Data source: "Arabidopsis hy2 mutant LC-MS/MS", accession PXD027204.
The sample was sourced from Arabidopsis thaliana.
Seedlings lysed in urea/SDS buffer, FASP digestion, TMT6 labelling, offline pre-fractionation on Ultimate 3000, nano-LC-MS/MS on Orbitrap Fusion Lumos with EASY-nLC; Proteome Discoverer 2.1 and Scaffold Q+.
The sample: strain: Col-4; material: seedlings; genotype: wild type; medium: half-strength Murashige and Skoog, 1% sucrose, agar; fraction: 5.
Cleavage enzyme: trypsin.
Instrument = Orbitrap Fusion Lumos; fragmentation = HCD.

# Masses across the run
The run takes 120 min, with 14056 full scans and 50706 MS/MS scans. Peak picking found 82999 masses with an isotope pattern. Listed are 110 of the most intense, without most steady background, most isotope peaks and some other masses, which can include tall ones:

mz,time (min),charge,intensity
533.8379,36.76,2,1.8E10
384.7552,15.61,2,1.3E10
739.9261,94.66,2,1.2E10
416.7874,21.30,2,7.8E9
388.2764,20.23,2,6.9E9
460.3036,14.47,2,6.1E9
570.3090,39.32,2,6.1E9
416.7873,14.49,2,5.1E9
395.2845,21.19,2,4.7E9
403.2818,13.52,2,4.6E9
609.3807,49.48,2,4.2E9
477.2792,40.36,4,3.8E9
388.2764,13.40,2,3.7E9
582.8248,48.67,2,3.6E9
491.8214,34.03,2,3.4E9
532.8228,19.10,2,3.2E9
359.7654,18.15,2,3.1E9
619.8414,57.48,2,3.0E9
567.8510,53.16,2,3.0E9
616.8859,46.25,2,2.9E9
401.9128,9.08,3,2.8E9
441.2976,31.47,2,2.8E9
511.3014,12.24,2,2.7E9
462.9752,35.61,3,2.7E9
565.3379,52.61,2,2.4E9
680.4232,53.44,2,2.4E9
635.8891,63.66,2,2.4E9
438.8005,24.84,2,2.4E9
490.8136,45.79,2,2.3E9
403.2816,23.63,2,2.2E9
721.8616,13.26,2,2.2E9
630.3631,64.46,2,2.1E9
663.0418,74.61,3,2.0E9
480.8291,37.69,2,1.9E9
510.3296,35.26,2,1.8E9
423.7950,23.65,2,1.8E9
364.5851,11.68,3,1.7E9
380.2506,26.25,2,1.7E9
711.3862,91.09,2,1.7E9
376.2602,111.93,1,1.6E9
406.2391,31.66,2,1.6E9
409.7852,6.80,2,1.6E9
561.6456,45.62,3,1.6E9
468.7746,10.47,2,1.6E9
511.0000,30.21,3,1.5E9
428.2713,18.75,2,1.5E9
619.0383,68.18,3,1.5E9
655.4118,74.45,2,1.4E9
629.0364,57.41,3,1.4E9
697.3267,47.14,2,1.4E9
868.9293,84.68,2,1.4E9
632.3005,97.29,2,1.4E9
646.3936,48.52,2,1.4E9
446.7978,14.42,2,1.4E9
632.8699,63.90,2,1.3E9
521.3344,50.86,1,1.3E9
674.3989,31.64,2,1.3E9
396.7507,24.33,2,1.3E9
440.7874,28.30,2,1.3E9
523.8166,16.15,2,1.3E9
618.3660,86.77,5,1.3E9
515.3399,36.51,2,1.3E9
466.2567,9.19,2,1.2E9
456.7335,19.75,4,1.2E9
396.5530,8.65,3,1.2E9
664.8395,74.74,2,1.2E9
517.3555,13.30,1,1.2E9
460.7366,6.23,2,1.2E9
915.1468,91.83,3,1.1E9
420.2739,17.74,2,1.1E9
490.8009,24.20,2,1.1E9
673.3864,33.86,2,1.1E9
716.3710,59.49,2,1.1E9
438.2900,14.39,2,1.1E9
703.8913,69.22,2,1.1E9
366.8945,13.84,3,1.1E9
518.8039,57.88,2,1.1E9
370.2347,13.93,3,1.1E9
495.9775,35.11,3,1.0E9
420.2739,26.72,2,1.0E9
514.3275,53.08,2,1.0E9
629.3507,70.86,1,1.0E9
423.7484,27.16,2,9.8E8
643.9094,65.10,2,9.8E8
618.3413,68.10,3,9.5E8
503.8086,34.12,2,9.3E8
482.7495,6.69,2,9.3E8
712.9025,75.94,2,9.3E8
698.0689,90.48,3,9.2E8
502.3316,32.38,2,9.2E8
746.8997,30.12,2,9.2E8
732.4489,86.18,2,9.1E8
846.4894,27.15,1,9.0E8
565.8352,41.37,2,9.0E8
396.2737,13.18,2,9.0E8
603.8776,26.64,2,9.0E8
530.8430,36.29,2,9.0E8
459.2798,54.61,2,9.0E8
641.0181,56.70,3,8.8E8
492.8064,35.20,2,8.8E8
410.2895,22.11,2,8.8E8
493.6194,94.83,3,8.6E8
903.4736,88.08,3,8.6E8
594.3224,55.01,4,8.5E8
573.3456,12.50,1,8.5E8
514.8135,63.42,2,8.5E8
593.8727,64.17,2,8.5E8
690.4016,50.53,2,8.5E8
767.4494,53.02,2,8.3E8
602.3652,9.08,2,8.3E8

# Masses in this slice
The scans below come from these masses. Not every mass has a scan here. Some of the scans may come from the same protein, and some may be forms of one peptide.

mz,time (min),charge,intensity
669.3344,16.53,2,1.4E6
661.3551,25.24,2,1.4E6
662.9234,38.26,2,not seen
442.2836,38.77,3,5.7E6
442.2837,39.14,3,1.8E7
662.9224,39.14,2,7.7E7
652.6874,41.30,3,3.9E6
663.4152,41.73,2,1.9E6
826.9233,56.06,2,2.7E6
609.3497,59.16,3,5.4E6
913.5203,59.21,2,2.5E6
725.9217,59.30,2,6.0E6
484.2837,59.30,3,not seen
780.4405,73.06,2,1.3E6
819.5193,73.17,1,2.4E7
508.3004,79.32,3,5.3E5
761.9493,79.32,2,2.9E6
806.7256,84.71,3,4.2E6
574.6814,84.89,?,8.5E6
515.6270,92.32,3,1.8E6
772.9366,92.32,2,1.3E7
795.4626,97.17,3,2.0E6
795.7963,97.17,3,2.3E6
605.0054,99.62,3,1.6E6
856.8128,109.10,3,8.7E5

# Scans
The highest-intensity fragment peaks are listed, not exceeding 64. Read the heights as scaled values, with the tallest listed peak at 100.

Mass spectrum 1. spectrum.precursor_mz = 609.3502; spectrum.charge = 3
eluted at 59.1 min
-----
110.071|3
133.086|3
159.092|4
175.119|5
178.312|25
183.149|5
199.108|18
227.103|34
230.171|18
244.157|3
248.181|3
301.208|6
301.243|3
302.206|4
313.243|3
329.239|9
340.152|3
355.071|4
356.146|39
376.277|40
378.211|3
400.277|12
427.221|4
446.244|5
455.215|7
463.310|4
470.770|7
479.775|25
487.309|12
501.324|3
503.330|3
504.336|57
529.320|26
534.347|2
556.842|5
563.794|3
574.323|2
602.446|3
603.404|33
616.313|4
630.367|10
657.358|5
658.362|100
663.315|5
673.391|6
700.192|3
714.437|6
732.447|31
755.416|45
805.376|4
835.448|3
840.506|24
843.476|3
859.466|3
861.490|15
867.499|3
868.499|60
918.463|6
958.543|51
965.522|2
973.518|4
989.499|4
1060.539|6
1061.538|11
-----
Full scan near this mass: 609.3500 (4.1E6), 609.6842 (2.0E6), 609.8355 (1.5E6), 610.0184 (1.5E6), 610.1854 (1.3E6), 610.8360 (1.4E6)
Ranking:
  (+229.16)-VAEEPIPEEVQK(+229.16) (confident)
Fragment assignments: b_4 at 658.362 | b_6 at 868.499 | y_2 at 504.336 | y_6 at 958.543 | b_5 at 755.416 | y_1 at 376.277 | int(EEP) at 356.146 | int(EP) at 227.103 | y_3 at 603.404 | y_4 at 732.447 | b_3 at 529.320 | y_6^2+ at 479.775 | a_6 at 840.506 | tag ion at 230.171 | int(EP-CO) at 199.108 | y_5 at 861.490 | b_2 at 400.277 | y_2-NH3 at 487.309 | a_4 at 630.367 | b_1 at 329.239 | y_6-H2O^2+ at 470.770 | int(PEEV) at 455.215 | y_4-H2O at 714.437 | y_3^2+ at 302.206 | y_2-NH3^2+ at 244.157 | a_3 at 501.324 | y_5-H2O at 843.476 | a_1 at 301.243

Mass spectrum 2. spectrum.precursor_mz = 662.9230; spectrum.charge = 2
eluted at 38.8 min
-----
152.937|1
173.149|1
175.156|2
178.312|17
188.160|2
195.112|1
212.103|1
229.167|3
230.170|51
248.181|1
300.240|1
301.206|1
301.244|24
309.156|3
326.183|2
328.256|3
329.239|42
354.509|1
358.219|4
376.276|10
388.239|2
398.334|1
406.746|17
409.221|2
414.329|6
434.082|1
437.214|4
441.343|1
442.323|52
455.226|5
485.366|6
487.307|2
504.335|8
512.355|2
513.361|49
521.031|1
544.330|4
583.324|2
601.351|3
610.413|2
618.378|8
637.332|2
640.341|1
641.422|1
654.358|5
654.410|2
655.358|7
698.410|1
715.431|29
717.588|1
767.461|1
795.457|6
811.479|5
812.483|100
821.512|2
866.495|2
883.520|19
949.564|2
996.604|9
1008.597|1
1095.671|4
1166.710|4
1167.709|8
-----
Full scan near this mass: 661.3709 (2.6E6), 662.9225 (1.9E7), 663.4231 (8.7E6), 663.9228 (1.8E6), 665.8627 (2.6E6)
Ranking:
  (+229.16)-VLAPPNQK(+229.16) (confident)
Fragment assignments: y_5 at 812.483 | b_2 at 442.323 | tag ion at 230.170 | b_3 at 513.361 | b_1 at 329.239 | y_4 at 715.431 | a_1 at 301.244 | y_6 at 883.520 | y_5^2+ at 406.746 | y_1 at 376.276 | y_7 at 996.604 | y_3 at 618.378 | y_2 at 504.335 | a_3 at 485.366 | a_2 at 414.329 | y_5-NH3 at 795.457 | y_4^2+ at 358.219 | int(PPNQ) at 437.214 | int(PPN) at 309.156 | y_3-NH3 at 601.351 | b_6 at 821.512 | p-NH3^2+ at 654.410 | b_4 at 610.413 | y_6-NH3 at 866.495 | b_7 at 949.564 | y_2-NH3 at 487.307 | int(PN) at 212.103 | y_4-NH3 at 698.410 | int(PP) at 195.112

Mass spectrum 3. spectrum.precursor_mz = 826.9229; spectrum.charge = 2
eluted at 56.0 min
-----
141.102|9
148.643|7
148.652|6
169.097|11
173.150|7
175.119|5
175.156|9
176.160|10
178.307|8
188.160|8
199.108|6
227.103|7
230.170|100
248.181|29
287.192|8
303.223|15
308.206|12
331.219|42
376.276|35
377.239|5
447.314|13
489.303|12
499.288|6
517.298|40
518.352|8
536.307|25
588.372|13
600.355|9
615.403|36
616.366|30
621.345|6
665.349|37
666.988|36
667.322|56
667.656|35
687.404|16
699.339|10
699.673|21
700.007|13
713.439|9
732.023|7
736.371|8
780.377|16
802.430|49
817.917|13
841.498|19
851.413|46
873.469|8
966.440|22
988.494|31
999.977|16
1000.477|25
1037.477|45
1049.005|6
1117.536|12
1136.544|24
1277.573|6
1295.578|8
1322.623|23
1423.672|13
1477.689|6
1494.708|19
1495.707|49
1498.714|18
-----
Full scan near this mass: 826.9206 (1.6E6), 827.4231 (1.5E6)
Ranking:
  (+229.16)-TWVADADEC(+57.02)K(+229.16) (confident)
Fragment assignments: tag ion at 230.170 | b_5 at 802.430 | y_5 at 851.413 | y_7 at 1037.477 | b_1 at 331.219 | b_2 at 517.298 | y_3 at 665.349 | y_1 at 376.276 | b_7 at 988.494 | b_3 at 616.366 | y_2 at 536.307 | y_8 at 1136.544 | y_9 at 1322.623 | y_6 at 966.440 | b_4 at 687.404 | y_4 at 780.377 | a_1 at 303.223 | p-H2O^2+ at 817.917 | a_3 at 588.372 | a_2 at 489.303 | b_8 at 1117.536 | b_6 at 873.469 | b_9 at 1277.573 | b_2-H2O at 499.288

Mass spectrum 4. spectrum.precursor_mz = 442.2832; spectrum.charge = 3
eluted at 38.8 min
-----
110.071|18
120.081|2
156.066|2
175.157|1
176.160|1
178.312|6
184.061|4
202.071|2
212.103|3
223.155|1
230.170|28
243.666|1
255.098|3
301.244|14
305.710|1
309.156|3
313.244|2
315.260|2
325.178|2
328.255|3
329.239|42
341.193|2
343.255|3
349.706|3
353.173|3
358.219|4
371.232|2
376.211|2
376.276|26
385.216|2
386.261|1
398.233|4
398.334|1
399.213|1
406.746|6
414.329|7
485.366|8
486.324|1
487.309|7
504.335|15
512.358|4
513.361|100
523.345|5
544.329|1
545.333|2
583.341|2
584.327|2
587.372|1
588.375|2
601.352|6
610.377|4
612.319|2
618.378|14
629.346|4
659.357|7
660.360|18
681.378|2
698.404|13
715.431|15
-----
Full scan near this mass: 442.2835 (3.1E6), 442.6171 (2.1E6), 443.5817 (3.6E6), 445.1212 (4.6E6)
The same neutral mass as scan 2, at another charge and at about the same time. Shared peaks include scan 2's b_1, b_3, y_1, y_2, y_3, y_4, y_4^2+ and y_5^2+.
Ranking:
  (+229.16)-VLAPPNQK(+229.16) (confident)
Fragment assignments: b_3 at 513.361 | b_1 at 329.239 | tag ion at 230.170 | y_1 at 376.276 | y_4 at 715.431 | y_2 at 504.335 | a_1 at 301.244 | y_3 at 618.378 | y_4-NH3 at 698.404 | a_3 at 485.366 | y_2-NH3 at 487.309 | a_2 at 414.329 | y_3-NH3 at 601.352 | y_5^2+ at 406.746 | y_5-NH3^2+ at 398.233 | y_4^2+ at 358.219 | int(PN) at 212.103 | int(PPN) at 309.156 | y_4-NH3^2+ at 349.706 | y_2-H2O at 486.324

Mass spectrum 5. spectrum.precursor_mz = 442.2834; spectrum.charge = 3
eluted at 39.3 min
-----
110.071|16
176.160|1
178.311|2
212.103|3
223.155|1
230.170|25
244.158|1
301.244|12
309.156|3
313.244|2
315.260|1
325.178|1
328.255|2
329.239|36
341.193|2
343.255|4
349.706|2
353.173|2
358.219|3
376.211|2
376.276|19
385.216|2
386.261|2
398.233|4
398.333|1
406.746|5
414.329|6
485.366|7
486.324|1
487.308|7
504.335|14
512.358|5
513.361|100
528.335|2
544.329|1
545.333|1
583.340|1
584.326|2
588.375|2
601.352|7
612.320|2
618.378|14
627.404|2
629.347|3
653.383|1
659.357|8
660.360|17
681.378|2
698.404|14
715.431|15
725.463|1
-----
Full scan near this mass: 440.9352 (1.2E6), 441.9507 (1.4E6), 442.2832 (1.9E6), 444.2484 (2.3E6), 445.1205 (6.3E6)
Same precursor as scan 4. Shared peaks include that scan's b_1, b_3, y_1, y_2, y_3, y_4, y_4^2+ and y_5^2+.
Ranking:
  (+229.16)-VLAPPNQK(+229.16) (confident)
Fragment assignments: b_3 at 513.361 | b_1 at 329.239 | tag ion at 230.170 | y_1 at 376.276 | y_4 at 715.431 | y_3 at 618.378 | y_2 at 504.335 | y_4-NH3 at 698.404 | a_1 at 301.244 | y_2-NH3 at 487.308 | a_3 at 485.366 | y_3-NH3 at 601.352 | a_2 at 414.329 | y_5^2+ at 406.746 | y_5-NH3^2+ at 398.233 | int(PPN) at 309.156 | y_4^2+ at 358.219 | int(PN) at 212.103 | y_4-NH3^2+ at 349.706 | y_2-H2O at 486.324 | y_2-NH3^2+ at 244.158

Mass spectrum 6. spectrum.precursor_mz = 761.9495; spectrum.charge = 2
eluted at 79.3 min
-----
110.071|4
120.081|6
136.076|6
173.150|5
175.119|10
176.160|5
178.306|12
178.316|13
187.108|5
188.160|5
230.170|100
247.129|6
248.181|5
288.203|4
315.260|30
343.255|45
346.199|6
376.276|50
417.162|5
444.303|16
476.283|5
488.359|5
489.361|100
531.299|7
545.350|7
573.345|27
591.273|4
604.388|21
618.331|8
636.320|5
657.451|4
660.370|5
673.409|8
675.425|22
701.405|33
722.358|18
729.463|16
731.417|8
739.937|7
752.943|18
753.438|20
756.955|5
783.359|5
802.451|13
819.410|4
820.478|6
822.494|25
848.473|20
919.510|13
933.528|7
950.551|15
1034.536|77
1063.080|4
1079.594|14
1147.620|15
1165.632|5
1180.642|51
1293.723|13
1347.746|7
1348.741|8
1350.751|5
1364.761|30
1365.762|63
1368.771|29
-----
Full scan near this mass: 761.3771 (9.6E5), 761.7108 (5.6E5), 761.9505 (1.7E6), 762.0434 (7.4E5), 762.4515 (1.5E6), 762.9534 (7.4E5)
Ranking:
  (+229.16)-ITEQFADLK(+229.16) (confident)
Fragment assignments: tag ion at 230.170 | y_2 at 489.361 | b_7 at 1034.536 | y_8 at 1180.642 | y_1 at 376.276 | b_1 at 343.255 | b_4 at 701.405 | a_1 at 315.260 | b_3 at 573.345 | y_5 at 822.494 | y_4 at 675.425 | y_3 at 604.388 | p-NH3^2+ at 753.438 | b_5 at 848.473 | p-H2O^2+ at 752.943 | b_2 at 444.303 | b_8 at 1147.620 | y_6 at 950.551 | y_7 at 1079.594 | b_6 at 919.510 | a_4 at 673.409 | y_7-H2O^2+ at 531.299 | y_6-NH3 at 933.528 | a_3 at 545.350 | a_5 at 820.478 | immonium F at 120.081

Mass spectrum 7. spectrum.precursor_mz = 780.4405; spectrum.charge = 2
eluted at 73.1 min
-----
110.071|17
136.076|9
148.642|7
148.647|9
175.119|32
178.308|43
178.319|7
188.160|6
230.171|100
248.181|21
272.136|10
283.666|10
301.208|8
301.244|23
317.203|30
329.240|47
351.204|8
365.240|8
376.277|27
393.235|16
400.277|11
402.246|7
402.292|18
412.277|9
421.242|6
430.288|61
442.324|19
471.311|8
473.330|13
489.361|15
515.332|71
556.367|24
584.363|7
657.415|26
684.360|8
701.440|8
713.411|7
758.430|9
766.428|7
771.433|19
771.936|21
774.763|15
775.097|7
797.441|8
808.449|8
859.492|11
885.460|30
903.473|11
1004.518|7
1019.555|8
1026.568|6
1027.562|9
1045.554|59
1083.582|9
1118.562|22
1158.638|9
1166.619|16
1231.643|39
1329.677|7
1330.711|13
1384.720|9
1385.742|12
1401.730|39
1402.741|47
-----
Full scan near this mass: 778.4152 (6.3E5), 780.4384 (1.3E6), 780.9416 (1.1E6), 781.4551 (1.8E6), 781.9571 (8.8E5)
Ranking:
  (+229.16)-VINTW(+15.99)ADIINR (fairly confident)
Fragment assignments: tag ion at 230.171 | y_4 at 515.332 | b_7 at 1045.554 | b_1 at 329.240 | y_10 at 1231.643 | y_1 at 175.119 | y_7-H2O at 885.460 | b_4 at 657.415 | b_3 at 556.367 | a_1 at 301.244 | y_9 at 1118.562 | p-NH3^2+ at 771.936 | b_2 at 442.324 | p-H2O^2+ at 771.433 | y_7 at 903.473 | b_5 at 859.492 | y_2-NH3 at 272.136 | b_8 at 1158.638 | y_6^2+ at 351.204 | y_3 at 402.246 | y_8 at 1004.518

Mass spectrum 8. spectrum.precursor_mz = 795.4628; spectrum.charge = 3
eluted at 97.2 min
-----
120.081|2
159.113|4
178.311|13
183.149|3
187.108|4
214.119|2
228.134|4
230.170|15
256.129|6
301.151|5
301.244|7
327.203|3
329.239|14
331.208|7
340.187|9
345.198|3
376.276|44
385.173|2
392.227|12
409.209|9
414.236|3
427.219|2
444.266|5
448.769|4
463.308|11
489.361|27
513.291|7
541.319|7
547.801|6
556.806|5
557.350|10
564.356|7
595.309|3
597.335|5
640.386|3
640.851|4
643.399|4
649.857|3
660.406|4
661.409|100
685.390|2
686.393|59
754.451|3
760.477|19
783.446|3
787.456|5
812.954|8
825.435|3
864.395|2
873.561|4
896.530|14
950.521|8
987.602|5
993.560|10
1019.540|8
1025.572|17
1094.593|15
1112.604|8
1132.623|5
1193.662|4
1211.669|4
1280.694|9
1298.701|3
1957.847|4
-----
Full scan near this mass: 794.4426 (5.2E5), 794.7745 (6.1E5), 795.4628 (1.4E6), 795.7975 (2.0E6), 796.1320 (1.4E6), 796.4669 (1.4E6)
Ranking:
  (+229.16)-DVIEPLESVSVNLVPTSK(+229.16) (confident)
Fragment assignments: y_4 at 661.409 | b_4 at 686.393 | y_1 at 376.276 | y_5 at 760.477 | b_7 at 1025.572 | b_8-H2O at 1094.593 | tag ion at 230.170 | b_6 at 896.530 | y_2 at 463.308 | b_3 at 557.350 | int(IEP) at 340.187 | b_10-H2O at 1280.694 | b_8 at 1112.604 | y_3 at 564.356 | y_4^2+ at 331.208 | b_2 at 444.266 | int(SVN) at 301.151 | y_7 at 987.602 | b_9 at 1211.669 | b_9-H2O at 1193.662 | y_4-H2O at 643.399 | y_6 at 873.561 | int(NL) at 228.134 | int(SV) at 187.108 | int(SV-CO) at 159.113 | b_5 at 783.446 | b_10 at 1298.701 | int(VNL) at 327.203 | b_1 at 345.198 | int(SVNL) at 414.236 | int(VN) at 214.119 | int(PLES) at 427.219

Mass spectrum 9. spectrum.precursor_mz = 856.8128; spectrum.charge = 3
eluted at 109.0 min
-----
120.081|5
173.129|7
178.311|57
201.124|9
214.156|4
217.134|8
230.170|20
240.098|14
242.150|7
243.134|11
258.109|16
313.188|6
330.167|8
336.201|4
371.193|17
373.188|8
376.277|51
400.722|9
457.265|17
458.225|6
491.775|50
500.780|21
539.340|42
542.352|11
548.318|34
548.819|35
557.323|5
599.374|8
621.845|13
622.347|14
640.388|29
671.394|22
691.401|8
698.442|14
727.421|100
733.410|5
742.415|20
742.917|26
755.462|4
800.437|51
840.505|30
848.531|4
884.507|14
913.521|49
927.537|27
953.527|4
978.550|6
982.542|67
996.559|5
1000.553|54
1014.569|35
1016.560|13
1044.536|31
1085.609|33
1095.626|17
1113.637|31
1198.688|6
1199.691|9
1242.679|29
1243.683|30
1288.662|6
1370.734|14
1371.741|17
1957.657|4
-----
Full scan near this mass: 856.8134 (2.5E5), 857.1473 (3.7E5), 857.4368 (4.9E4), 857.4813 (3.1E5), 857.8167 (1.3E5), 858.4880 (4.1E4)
Ranking:
  (+229.16)-VGGVEELSIEQLASSISTYK(+229.16) (confident)
Fragment assignments: y_4 at 727.421 | b_8-H2O at 982.542 | b_8 at 1000.553 | y_1 at 376.277 | b_6 at 800.437 | b_7 at 913.521 | y_2 at 539.340 | y_7 at 1014.569 | y_8 at 1085.609 | b_9 at 1113.637 | y_5 at 840.505 | b_10 isotope at 1243.683 | y_3 at 640.388 | b_10 at 1242.679 | y_6 at 927.537 | b_5 at 671.394 | tag ion at 230.170 | b_9-H2O at 1095.626 | int(IEQ) at 371.193 | b_11 isotope at 1371.741 | int(EQ) at 258.109 | int(EQ-H2O) at 240.098 | b_11 at 1370.734 | b_4 at 542.352 | int(EL) at 243.134 | int(LS) at 201.124 | int(ELS) at 330.167 | int(LS-CO) at 173.129 | int(QL) at 242.150 | int(SIEQ) at 458.225 | int(QLA) at 313.188 | y_9 at 1198.688 | y_7-H2O at 996.559 | int(QL-CO) at 214.156

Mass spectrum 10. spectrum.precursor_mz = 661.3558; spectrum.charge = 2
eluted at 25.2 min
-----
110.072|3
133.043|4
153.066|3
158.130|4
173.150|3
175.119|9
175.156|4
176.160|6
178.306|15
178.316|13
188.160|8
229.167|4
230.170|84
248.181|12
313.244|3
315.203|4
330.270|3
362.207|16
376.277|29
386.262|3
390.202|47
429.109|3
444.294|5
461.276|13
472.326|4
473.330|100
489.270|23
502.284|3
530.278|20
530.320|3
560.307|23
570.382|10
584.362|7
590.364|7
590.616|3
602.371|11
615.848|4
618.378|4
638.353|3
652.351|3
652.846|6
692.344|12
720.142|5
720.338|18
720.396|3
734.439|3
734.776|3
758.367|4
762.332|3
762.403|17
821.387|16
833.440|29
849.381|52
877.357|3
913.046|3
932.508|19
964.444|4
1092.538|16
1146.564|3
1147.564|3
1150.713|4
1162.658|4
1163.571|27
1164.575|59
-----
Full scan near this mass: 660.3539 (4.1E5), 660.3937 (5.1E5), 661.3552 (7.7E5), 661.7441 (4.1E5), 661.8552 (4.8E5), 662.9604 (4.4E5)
Ranking:
  (+229.16)-C(+57.02)VAC(+57.02)EPK(+229.16) (confident)
Fragment assignments: y_2 at 473.330 | tag ion at 230.170 | b_5 at 849.381 | b_1 at 390.202 | y_1 at 376.277 | y_5 at 833.440 | b_2 at 489.270 | b_3 at 560.307 | y_6 at 932.508 | b_4 at 720.338 | y_4 at 762.403 | a_5 at 821.387 | a_1 at 362.207 | a_2 at 461.276 | a_4 at 692.344 | y_3 at 602.371 | y_3-H2O at 584.362 | p-NH3^2+ at 652.846 | immonium C(cam) at 133.043 | p-H2O^2+ at 652.351

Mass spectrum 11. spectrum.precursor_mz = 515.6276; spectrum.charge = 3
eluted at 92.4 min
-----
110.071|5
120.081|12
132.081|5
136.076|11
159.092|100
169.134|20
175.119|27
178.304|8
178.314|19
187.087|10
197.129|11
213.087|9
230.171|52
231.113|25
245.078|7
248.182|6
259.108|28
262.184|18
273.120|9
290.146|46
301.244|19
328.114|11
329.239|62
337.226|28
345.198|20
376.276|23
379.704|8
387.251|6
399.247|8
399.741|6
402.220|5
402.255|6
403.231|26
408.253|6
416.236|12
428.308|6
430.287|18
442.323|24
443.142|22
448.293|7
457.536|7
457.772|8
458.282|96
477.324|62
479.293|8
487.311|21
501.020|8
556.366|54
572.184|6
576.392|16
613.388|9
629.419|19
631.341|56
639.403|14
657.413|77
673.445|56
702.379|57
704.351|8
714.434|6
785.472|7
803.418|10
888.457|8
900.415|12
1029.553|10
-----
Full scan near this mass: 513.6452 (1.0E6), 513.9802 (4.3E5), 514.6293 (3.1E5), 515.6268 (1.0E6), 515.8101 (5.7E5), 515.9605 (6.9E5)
Relative to scan 7, the neutral mass is about 15.01 Da lighter. Recurring here: that scan's b_1, b_2, b_3, b_4 and y_1. Moved by the same mass: that scan's y_7 to 888.457.
Ranking:
  (+229.16)-VINTWADIIN(+0.98)R (confident)
Fragment assignments: immonium W at 159.092 | b_4 at 657.413 | b_1 at 329.239 | y_6 at 702.379 | y_5 at 631.341 | b_3 at 556.366 | tag ion at 230.171 | y_2 at 290.146 | y_1 at 175.119 | y_3 at 403.231 | b_2 at 442.323 | a_4 at 629.419 | a_1 at 301.244 | b_4-H2O at 639.403 | b_7 at 1029.553 | y_2-NH3 at 273.120 | y_7 at 888.457

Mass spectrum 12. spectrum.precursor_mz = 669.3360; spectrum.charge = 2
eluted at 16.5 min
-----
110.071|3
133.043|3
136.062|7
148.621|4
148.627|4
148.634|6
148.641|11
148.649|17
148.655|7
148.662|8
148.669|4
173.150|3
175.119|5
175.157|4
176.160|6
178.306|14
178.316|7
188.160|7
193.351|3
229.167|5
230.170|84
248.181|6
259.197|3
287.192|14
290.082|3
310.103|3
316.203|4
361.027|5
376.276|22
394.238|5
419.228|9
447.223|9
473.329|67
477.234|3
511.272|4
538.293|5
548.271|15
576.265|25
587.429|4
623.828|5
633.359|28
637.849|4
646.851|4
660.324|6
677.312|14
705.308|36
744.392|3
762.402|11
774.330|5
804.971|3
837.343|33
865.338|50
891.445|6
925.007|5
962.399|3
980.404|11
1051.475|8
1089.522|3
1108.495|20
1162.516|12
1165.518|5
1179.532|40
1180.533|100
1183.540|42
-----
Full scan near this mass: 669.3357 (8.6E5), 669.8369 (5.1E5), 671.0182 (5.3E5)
Ranking:
  (+229.16)-GC(+57.02)EEC(+57.02)PK(+229.16) (confident)
Fragment assignments: tag ion at 230.170 | y_2 at 473.329 | b_5 at 865.338 | b_4 at 705.308 | a_5 at 837.343 | y_3 at 633.359 | b_3 at 576.265 | y_1 at 376.276 | a_3 at 548.271 | b_1 at 287.192 | a_4 at 677.312 | y_4 at 762.402 | b_2 at 447.223 | a_2 at 419.228 | y_6 at 1051.475 | p-H2O^2+ at 660.324 | y_5 at 891.445 | immonium C(cam) at 133.043 | a_1 at 259.197 | b_6 at 962.399 | y_4-H2O at 744.392

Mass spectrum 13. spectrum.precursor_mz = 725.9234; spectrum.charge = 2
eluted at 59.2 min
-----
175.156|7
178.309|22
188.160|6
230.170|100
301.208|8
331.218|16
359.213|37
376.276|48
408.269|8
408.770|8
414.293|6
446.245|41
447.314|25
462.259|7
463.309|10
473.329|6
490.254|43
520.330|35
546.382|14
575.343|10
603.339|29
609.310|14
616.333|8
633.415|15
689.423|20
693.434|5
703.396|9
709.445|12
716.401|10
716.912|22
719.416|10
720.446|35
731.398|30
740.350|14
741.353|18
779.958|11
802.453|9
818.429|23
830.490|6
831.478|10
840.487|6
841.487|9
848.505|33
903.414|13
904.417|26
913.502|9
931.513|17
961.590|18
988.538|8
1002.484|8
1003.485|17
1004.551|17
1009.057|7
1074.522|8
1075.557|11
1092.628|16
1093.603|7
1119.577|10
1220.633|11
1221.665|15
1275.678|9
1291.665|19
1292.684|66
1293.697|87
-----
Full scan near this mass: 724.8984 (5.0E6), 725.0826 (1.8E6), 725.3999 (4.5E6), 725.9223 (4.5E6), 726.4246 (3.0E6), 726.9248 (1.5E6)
Ranking:
  (+229.16)-EMIQSLGSK(+229.16) (confident)
Fragment assignments: tag ion at 230.170 | y_1 at 376.276 | b_2 at 490.254 | b_1 at 359.213 | y_3 at 520.330 | y_5 at 720.446 | y_6 at 848.505 | b_4 at 731.398 | b_3 at 603.339 | b_5 at 818.429 | p-H2O^2+ at 716.912 | y_7 at 961.590 | b_6 at 931.513 | y_8 at 1092.628 | a_1 at 331.218 | y_4 at 633.415 | a_3 at 575.343 | y_6-NH3 at 831.478 | y_2 at 463.309 | b_6-H2O at 913.502 | b_7 at 988.538 | a_2 at 462.259 | y_6-H2O at 830.490
Another precursor seems to contribute: (+229.16)-TDYMYVAK(+229.16) [z=2] - b_2 at 446.245 | y_2 at 447.314 | y_3 at 546.382 | b_3 at 609.310 | y_4 at 709.445 | b_4 at 740.350 | y_5 at 840.487 | b_5 at 903.414 | b_6 at 1002.484

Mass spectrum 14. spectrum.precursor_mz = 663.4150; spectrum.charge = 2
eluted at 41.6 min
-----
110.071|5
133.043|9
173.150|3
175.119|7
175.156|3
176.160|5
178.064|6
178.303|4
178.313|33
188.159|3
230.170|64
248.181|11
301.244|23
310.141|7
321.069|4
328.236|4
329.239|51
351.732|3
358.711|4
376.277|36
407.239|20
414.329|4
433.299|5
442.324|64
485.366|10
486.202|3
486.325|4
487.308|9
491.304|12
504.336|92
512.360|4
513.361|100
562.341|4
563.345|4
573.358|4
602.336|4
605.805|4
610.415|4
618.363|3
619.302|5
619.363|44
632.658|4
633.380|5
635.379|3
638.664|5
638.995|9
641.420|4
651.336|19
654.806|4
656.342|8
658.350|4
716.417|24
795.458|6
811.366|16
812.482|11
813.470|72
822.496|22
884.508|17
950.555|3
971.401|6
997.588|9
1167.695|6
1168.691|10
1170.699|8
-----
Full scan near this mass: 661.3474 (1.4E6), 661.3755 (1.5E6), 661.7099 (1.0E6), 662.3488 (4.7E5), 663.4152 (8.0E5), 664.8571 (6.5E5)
Against scan 2, the neutral mass is about 0.98 Da heavier. Shared peaks include scan 2's b_1, b_2, b_3, b_4, y_1 and y_2. Shifted by that mass, divided by the ion's charge: that scan's b_6 to 822.496, b_7 to 950.555, y_3 to 619.363, y_4 to 716.417, y_4^2+ to 358.711.
Ranking:
  (+229.16)-VLAPPN(+0.98)QK(+229.16) (confident)
Fragment assignments: b_3 at 513.361 | y_2 at 504.336 | y_5 at 813.470 | tag ion at 230.170 | b_2 at 442.324 | b_1 at 329.239 | y_3 at 619.363 | y_1 at 376.277 | y_4 at 716.417 | a_1 at 301.244 | b_6 at 822.496 | y_5^2+ at 407.239 | y_6 at 884.508 | a_3 at 485.366 | y_7 at 997.588 | y_2-NH3 at 487.308 | int(PPN(+0.98)) at 310.141 | a_2 at 414.329 | y_2-H2O at 486.325 | y_3-NH3 at 602.336 | b_4 at 610.415 | y_4^2+ at 358.711 | b_7 at 950.555

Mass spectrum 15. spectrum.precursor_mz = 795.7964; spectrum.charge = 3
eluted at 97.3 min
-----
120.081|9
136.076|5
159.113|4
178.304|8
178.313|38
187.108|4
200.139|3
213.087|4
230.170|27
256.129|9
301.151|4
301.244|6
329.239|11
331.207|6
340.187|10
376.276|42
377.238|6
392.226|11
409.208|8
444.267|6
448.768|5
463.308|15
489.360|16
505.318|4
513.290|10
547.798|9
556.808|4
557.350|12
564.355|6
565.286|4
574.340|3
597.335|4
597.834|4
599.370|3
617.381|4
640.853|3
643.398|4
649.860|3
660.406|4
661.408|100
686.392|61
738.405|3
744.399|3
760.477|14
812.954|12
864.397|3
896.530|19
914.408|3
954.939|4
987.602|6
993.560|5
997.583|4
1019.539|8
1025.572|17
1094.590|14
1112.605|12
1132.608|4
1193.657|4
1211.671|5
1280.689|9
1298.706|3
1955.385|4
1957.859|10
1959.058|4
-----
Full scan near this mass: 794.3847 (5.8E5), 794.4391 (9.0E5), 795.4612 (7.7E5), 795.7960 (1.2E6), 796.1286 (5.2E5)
Ranking:
  (+229.16)-DVIEPLESVSVNLVPTSK(+229.16) isolated at M+1 (confident)
Fragment assignments: y_4 at 661.408 | b_4 at 686.392 | y_1 at 376.276 | tag ion at 230.170 | b_6 at 896.530 | b_7 at 1025.572 | y_2 at 463.308 | y_5 at 760.477 | b_8-H2O at 1094.590 | b_8 at 1112.605 | b_3 at 557.350 | int(IEP) at 340.187 | b_10-H2O at 1280.689 | y_3 at 564.355 | y_7 at 987.602 | y_4^2+ at 331.207 | b_2 at 444.267 | b_9 at 1211.671 | b_9-H2O at 1193.657 | int(SVN) at 301.151 | y_4-H2O at 643.398 | int(SV) at 187.108 | int(SV-CO) at 159.113 | a_7 at 997.583 | b_10 at 1298.706

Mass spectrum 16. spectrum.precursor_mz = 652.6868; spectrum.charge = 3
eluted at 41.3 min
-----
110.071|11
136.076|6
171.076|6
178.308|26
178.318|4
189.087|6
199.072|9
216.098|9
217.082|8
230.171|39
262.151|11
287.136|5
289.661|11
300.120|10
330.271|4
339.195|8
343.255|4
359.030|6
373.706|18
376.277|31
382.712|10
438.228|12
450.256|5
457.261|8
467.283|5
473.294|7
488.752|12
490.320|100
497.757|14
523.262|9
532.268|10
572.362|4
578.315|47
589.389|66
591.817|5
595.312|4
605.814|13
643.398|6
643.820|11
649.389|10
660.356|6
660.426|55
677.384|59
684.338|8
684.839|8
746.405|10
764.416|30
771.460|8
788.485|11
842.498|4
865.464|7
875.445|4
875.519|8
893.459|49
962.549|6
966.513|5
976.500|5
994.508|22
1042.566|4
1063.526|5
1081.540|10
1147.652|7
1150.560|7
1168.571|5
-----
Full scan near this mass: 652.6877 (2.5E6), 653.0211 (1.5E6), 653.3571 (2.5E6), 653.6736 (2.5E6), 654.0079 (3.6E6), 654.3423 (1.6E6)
Ranking:
  (+229.16)-GYQVSETSSQAVNK(+229.16) (confident)
Fragment assignments: y_2 at 490.320 | y_3 at 589.389 | b_4 at 677.384 | y_4 at 660.426 | b_6 at 893.459 | b_3 at 578.315 | tag ion at 230.171 | y_1 at 376.277 | b_5 at 764.416 | b_7 at 994.508 | y_5 at 788.485 | b_8 at 1081.540 | b_5-H2O at 746.405 | a_4 at 649.389 | int(SQ) at 216.098 | int(SE-H2O) at 199.072 | y_5-NH3 at 771.460 | int(SE) at 217.082 | y_6 at 875.519 | b_9-H2O at 1150.560 | y_2-NH3 at 473.294 | a_6 at 865.464 | y_4-NH3 at 643.398 | b_4-NH3 at 660.356 | immonium Y at 136.076 | y_7 at 962.549 | int(TS) at 189.087 | int(TS-H2O) at 171.076 | b_2 at 450.256 | b_9 at 1168.571 | b_8-H2O at 1063.526 | int(SQA) at 287.136 | a_7 at 966.513 | b_7-H2O at 976.500 | b_6-H2O at 875.445 | y_3-NH3 at 572.362

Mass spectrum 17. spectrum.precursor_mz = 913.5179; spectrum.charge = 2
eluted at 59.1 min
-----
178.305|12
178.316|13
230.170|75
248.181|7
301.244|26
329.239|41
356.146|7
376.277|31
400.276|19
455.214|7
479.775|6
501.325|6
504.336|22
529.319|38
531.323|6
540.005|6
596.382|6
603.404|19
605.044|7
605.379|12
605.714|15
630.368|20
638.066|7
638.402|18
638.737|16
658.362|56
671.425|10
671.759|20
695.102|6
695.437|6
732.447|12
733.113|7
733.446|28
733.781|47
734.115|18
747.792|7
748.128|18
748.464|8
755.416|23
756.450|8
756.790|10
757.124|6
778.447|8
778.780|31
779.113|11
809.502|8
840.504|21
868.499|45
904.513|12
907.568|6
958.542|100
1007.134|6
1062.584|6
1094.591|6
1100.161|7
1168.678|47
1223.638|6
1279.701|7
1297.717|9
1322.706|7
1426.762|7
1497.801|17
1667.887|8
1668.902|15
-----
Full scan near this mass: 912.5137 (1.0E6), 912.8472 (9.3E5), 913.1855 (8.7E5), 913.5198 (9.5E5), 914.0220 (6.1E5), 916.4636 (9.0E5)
The same neutral mass as scan 1, in a different charge state and at about the same time. Shared peaks include that scan's b_5, b_6, y_1, y_2, y_3, y_4, y_6 and y_6^2+.
Ranking:
  (+229.16)-VAEEPIPEEVQK(+229.16) (confident)
Fragment assignments: y_6 at 958.542 | tag ion at 230.170 | b_4 at 658.362 | y_8 at 1168.678 | b_6 at 868.499 | b_1 at 329.239 | b_3 at 529.319 | y_1 at 376.277 | a_1 at 301.244 | b_5 at 755.416 | y_2 at 504.336 | a_6 at 840.504 | a_4 at 630.368 | b_2 at 400.276 | y_3 at 603.404 | y_11 at 1497.801 | y_4 at 732.447 | p-H2O^2+ at 904.513 | y_9 at 1297.717 | y_9-H2O at 1279.701 | int(PEEV) at 455.214 | int(EEP) at 356.146 | b_10 at 1322.706 | y_10 at 1426.762 | a_3 at 501.325 | b_8 at 1094.591 | y_6^2+ at 479.775 | b_9 at 1223.638

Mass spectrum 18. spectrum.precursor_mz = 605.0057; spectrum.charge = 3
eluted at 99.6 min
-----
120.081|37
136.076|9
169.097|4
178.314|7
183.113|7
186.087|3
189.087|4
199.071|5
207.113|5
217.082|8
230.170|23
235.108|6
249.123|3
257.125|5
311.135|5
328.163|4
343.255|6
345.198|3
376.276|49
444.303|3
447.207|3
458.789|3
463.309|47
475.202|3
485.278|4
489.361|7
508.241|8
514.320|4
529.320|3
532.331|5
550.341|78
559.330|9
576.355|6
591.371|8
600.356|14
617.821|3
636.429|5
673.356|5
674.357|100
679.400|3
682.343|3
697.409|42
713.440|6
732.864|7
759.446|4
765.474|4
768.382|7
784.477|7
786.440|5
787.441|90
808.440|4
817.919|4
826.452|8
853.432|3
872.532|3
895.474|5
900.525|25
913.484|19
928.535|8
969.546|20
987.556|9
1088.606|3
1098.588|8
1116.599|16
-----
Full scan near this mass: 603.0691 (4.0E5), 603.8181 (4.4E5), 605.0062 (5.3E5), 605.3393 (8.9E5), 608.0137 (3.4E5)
Ranking:
  (+229.16)-LTDDILSEFSSK(+229.16) (confident)
Fragment assignments: b_4 at 674.357 | b_5 at 787.441 | y_3 at 550.341 | y_1 at 376.276 | y_2 at 463.309 | y_4 at 697.409 | immonium F at 120.081 | b_6 at 900.525 | tag ion at 230.170 | b_7-H2O at 969.546 | y_6 at 913.484 | b_8 at 1116.599 | b_7 at 987.556 | b_3 at 559.330 | int(TD) at 217.082 | y_5 at 826.452 | b_8-H2O at 1098.588 | b_1 at 343.255 | int(FS) at 235.108 | y_6-H2O at 895.474 | y_3-H2O at 532.331 | int(TD-H2O) at 199.071 | int(FS-CO) at 207.113 | y_5-H2O at 808.440 | int(TD-CO) at 189.087 | a_5 at 759.446 | a_8 at 1088.606 | b_2 at 444.303 | a_6 at 872.532 | y_4-H2O at 679.400

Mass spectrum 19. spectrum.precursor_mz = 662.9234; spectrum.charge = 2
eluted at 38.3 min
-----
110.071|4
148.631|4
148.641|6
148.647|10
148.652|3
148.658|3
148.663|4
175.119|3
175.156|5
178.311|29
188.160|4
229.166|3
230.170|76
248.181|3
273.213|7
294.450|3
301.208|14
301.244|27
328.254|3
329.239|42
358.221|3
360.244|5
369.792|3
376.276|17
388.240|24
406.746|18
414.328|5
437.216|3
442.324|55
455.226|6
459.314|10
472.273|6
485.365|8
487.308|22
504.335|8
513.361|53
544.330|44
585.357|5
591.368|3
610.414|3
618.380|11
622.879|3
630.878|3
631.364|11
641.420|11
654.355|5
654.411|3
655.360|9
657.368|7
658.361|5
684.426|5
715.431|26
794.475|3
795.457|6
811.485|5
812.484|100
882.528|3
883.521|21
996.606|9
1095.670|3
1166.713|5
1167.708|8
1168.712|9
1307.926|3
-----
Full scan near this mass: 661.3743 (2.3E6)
The same precursor as scan 2. Recurring here: that scan's y_2, y_3, y_4, y_4^2+, y_5, y_5^2+, y_6 and y_7.
Ranking:
  (+229.16)-VLAPPNQK(+229.16) (confident)
Fragment assignments: y_5 at 812.484 | tag ion at 230.170 | b_2 at 442.324 | b_3 at 513.361 | b_1 at 329.239 | a_1 at 301.244 | y_4 at 715.431 | y_2-NH3 at 487.308 | y_6 at 883.521 | y_5^2+ at 406.746 | y_1 at 376.276 | y_3 at 618.380 | y_7 at 996.606 | y_2 at 504.335 | a_3 at 485.365 | y_5-NH3 at 795.457 | a_2 at 414.328 | int(PPNQ) at 437.216 | y_4^2+ at 358.221 | p-NH3^2+ at 654.411 | b_4 at 610.414

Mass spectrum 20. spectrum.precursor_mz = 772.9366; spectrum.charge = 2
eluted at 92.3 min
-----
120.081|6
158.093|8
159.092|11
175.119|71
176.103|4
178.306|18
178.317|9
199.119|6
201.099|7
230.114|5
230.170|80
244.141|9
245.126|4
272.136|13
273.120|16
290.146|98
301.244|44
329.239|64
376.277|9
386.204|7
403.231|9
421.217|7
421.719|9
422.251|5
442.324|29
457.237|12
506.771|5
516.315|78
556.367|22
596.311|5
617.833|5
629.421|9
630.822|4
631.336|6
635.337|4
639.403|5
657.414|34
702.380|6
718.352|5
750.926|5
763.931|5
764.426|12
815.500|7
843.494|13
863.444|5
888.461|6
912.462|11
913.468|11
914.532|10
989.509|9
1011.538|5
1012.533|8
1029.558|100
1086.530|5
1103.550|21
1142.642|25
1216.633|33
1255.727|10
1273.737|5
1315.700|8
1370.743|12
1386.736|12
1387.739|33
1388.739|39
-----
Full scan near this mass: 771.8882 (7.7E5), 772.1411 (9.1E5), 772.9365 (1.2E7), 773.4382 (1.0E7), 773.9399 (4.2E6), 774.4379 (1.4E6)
Same neutral mass as scan 11, at another charge and at about the same time. Recurring here: scan 11's b_4, b_7, y_1, y_2, y_3, y_5, y_6 and y_7.
Ranking:
  (+229.16)-VINTWADIIN(+0.98)R (confident)
Fragment assignments: b_7 at 1029.558 | y_2 at 290.146 | tag ion at 230.170 | y_4 at 516.315 | y_1 at 175.119 | b_1 at 329.239 | a_1 at 301.244 | b_4 at 657.414 | y_10 at 1216.633 | b_2 at 442.324 | b_8 at 1142.642 | b_3 at 556.367 | y_9 at 1103.550 | y_2-NH3 at 273.120 | b_5 at 843.494 | y_2-H2O at 272.136 | b_10 at 1370.743 | p-NH3^2+ at 764.426 | immonium W at 159.092 | b_9 at 1255.727 | b_6 at 914.532 | y_8 at 989.509 | a_4 at 629.421 | y_3 at 403.231 | y_1-NH3 at 158.093 | b_7-NH3 at 1012.533 | a_5 at 815.500 | y_3-NH3 at 386.204 | y_6 at 702.380 | y_5 at 631.336 | y_7 at 888.461 | y_9-NH3 at 1086.530 | b_4-H2O at 639.403 | p-H2O^2+ at 763.931

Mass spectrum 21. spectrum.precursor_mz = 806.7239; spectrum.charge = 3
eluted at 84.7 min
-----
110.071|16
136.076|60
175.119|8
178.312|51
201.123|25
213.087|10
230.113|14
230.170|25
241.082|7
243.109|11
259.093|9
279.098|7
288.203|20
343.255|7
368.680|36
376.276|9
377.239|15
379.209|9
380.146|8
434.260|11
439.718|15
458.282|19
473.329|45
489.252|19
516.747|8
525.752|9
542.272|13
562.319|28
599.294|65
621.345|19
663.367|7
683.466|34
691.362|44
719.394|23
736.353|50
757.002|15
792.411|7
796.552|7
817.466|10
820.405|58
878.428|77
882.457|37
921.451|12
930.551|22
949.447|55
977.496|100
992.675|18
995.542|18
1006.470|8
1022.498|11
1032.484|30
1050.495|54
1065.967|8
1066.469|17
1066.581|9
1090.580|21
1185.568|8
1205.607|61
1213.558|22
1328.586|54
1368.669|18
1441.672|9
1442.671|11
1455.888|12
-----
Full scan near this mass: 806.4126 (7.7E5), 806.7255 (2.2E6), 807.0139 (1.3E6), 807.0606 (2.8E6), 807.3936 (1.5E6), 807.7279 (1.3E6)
Ranking:
  (+229.16)-FGQEEETYN(+0.98)IVAAHGYFGR (confident)
Fragment assignments: y_9 at 977.496 | y_8 at 878.428 | y_5 at 599.294 | y_11 at 1205.607 | immonium Y at 136.076 | b_5 at 820.405 | b_6 at 949.447 | b_7 at 1050.495 | b_9 at 1328.586 | y_6 at 736.353 | b_4 at 691.362 | y_6^2+ at 368.680 | b_7-H2O at 1032.484 | b_3 at 562.319 | tag ion at 230.170 | b_8 at 1213.558 | y_10 at 1090.580 | y_9^2+ at 489.252 | y_12 at 1368.669 | immonium H at 110.071 | y_8^2+ at 439.718 | b_1 at 377.239 | y_4 at 542.272 | a_6 at 921.451 | a_7 at 1022.498 | b_10 isotope at 1442.671 | b_2 at 434.260 | y_3 at 379.209 | int(EE) at 259.093 | b_10 at 1441.672 | int(TYN(+0.98)) at 380.146 | y_1 at 175.119 | a_8 at 1185.568 | a_4 at 663.367 | a_5 at 792.411 | int(EE-H2O) at 241.082 | int(YN(+0.98)) at 279.098

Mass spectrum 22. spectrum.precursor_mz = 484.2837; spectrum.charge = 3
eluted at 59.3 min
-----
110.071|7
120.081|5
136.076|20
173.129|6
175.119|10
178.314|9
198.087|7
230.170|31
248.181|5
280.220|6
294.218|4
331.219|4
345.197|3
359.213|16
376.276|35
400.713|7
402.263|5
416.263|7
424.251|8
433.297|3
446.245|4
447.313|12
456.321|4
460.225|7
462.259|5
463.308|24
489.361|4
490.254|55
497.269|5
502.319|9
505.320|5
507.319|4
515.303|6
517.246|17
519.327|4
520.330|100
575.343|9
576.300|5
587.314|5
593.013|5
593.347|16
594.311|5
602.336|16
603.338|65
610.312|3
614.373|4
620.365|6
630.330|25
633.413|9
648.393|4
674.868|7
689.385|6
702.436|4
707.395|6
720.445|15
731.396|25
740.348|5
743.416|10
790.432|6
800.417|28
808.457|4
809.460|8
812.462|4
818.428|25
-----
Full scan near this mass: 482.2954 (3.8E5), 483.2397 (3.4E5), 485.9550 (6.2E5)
The same neutral mass as scan 13, at another charge and at about the same time. The peaks in common include that scan's b_3, b_4, b_5, y_1, y_2, y_3, y_4 and y_5.
Ranking:
  (+229.16)-EMIQSLGSK(+229.16) (confident)
Fragment assignments: y_3 at 520.330 | b_3 at 603.338 | b_2 at 490.254 | y_1 at 376.276 | tag ion at 230.170 | b_5-H2O at 800.417 | b_5 at 818.428 | b_4 at 731.396 | y_2 at 463.308 | b_1 at 359.213 | y_5 at 720.445 | y_3-H2O at 502.319 | a_3 at 575.343 | y_4 at 633.413 | int(MIQS) at 460.225 | a_5 at 790.432 | a_2 at 462.259 | y_5-H2O at 702.436 | a_1 at 331.219

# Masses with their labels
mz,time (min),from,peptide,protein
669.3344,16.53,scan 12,(+229.16)-GC(+57.02)EEC(+57.02)PK(+229.16),STA1
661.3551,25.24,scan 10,(+229.16)-C(+57.02)VAC(+57.02)EPK(+229.16),STA1
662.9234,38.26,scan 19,(+229.16)-VLAPPNQK(+229.16),PPL1
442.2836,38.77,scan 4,(+229.16)-VLAPPNQK(+229.16),PPL1
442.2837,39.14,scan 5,(+229.16)-VLAPPNQK(+229.16),PPL1
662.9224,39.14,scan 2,(+229.16)-VLAPPNQK(+229.16),PPL1
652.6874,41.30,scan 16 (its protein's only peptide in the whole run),(+229.16)-GYQVSETSSQAVNK(+229.16),Uncharacterized protein (Q9LHM0) (rests on one peptide)
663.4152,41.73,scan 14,(+229.16)-VLAPPN(+0.98)QK(+229.16),PPL1
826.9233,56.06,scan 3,(+229.16)-TWVADADEC(+57.02)K(+229.16),STA1
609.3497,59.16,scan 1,(+229.16)-VAEEPIPEEVQK(+229.16),AXR4
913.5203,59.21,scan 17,(+229.16)-VAEEPIPEEVQK(+229.16),AXR4
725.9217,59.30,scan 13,(+229.16)-EMIQSLGSK(+229.16),AXR4
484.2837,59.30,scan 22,(+229.16)-EMIQSLGSK(+229.16),AXR4
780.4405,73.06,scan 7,(+229.16)-VINTW(+15.99)ADIINR,psbA
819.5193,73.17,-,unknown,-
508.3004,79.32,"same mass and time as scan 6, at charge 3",(+229.16)-ITEQFADLK(+229.16),STA1
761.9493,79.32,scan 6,(+229.16)-ITEQFADLK(+229.16),STA1
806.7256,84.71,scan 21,(+229.16)-FGQEEETYN(+0.98)IVAAHGYFGR,psbA
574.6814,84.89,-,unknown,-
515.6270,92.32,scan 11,(+229.16)-VINTWADIIN(+0.98)R,psbA
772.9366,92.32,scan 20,(+229.16)-VINTWADIIN(+0.98)R,psbA
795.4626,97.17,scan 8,(+229.16)-DVIEPLESVSVNLVPTSK(+229.16),PPL1
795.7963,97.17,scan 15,(+229.16)-DVIEPLESVSVNLVPTSK(+229.16) isolated at M+1,PPL1
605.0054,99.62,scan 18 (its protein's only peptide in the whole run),(+229.16)-LTDDILSEFSSK(+229.16),SKIP28 (rests on one peptide)
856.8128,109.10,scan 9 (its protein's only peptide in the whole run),(+229.16)-VGGVEELSIEQLASSISTYK(+229.16),Uncharacterized protein At2g02570 (O64719) (rests on one peptide)

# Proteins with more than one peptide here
- Scans 1, 13, 17 and 22: 2 peptides of Protein AUXIN RESPONSE 4 (AXR4, Q9FZ33). These scans cover residues 135-143 and 425-436 of its 473 residues.
- Scans 2, 4, 5, 8, 14, 15 and 19: 2 peptides of PsbP-like protein 1, chloroplastic (PPL1, P82538). These scans cover residues 113-130 and 150-157 of its 230 residues.
- Scans 3, 6, 10 and 12: 4 peptides of Protein STABILIZED1 (STA1, Q9ZT71). These scans cover residues 235-243, 413-419, 627-636 and 986-992 of its 1029 residues.
- Scans 7, 11, 20 and 21: 2 peptides of Photosystem II protein D1 (psbA, P83755). These scans cover residues 239-257 and 313-323 of its 353 residues.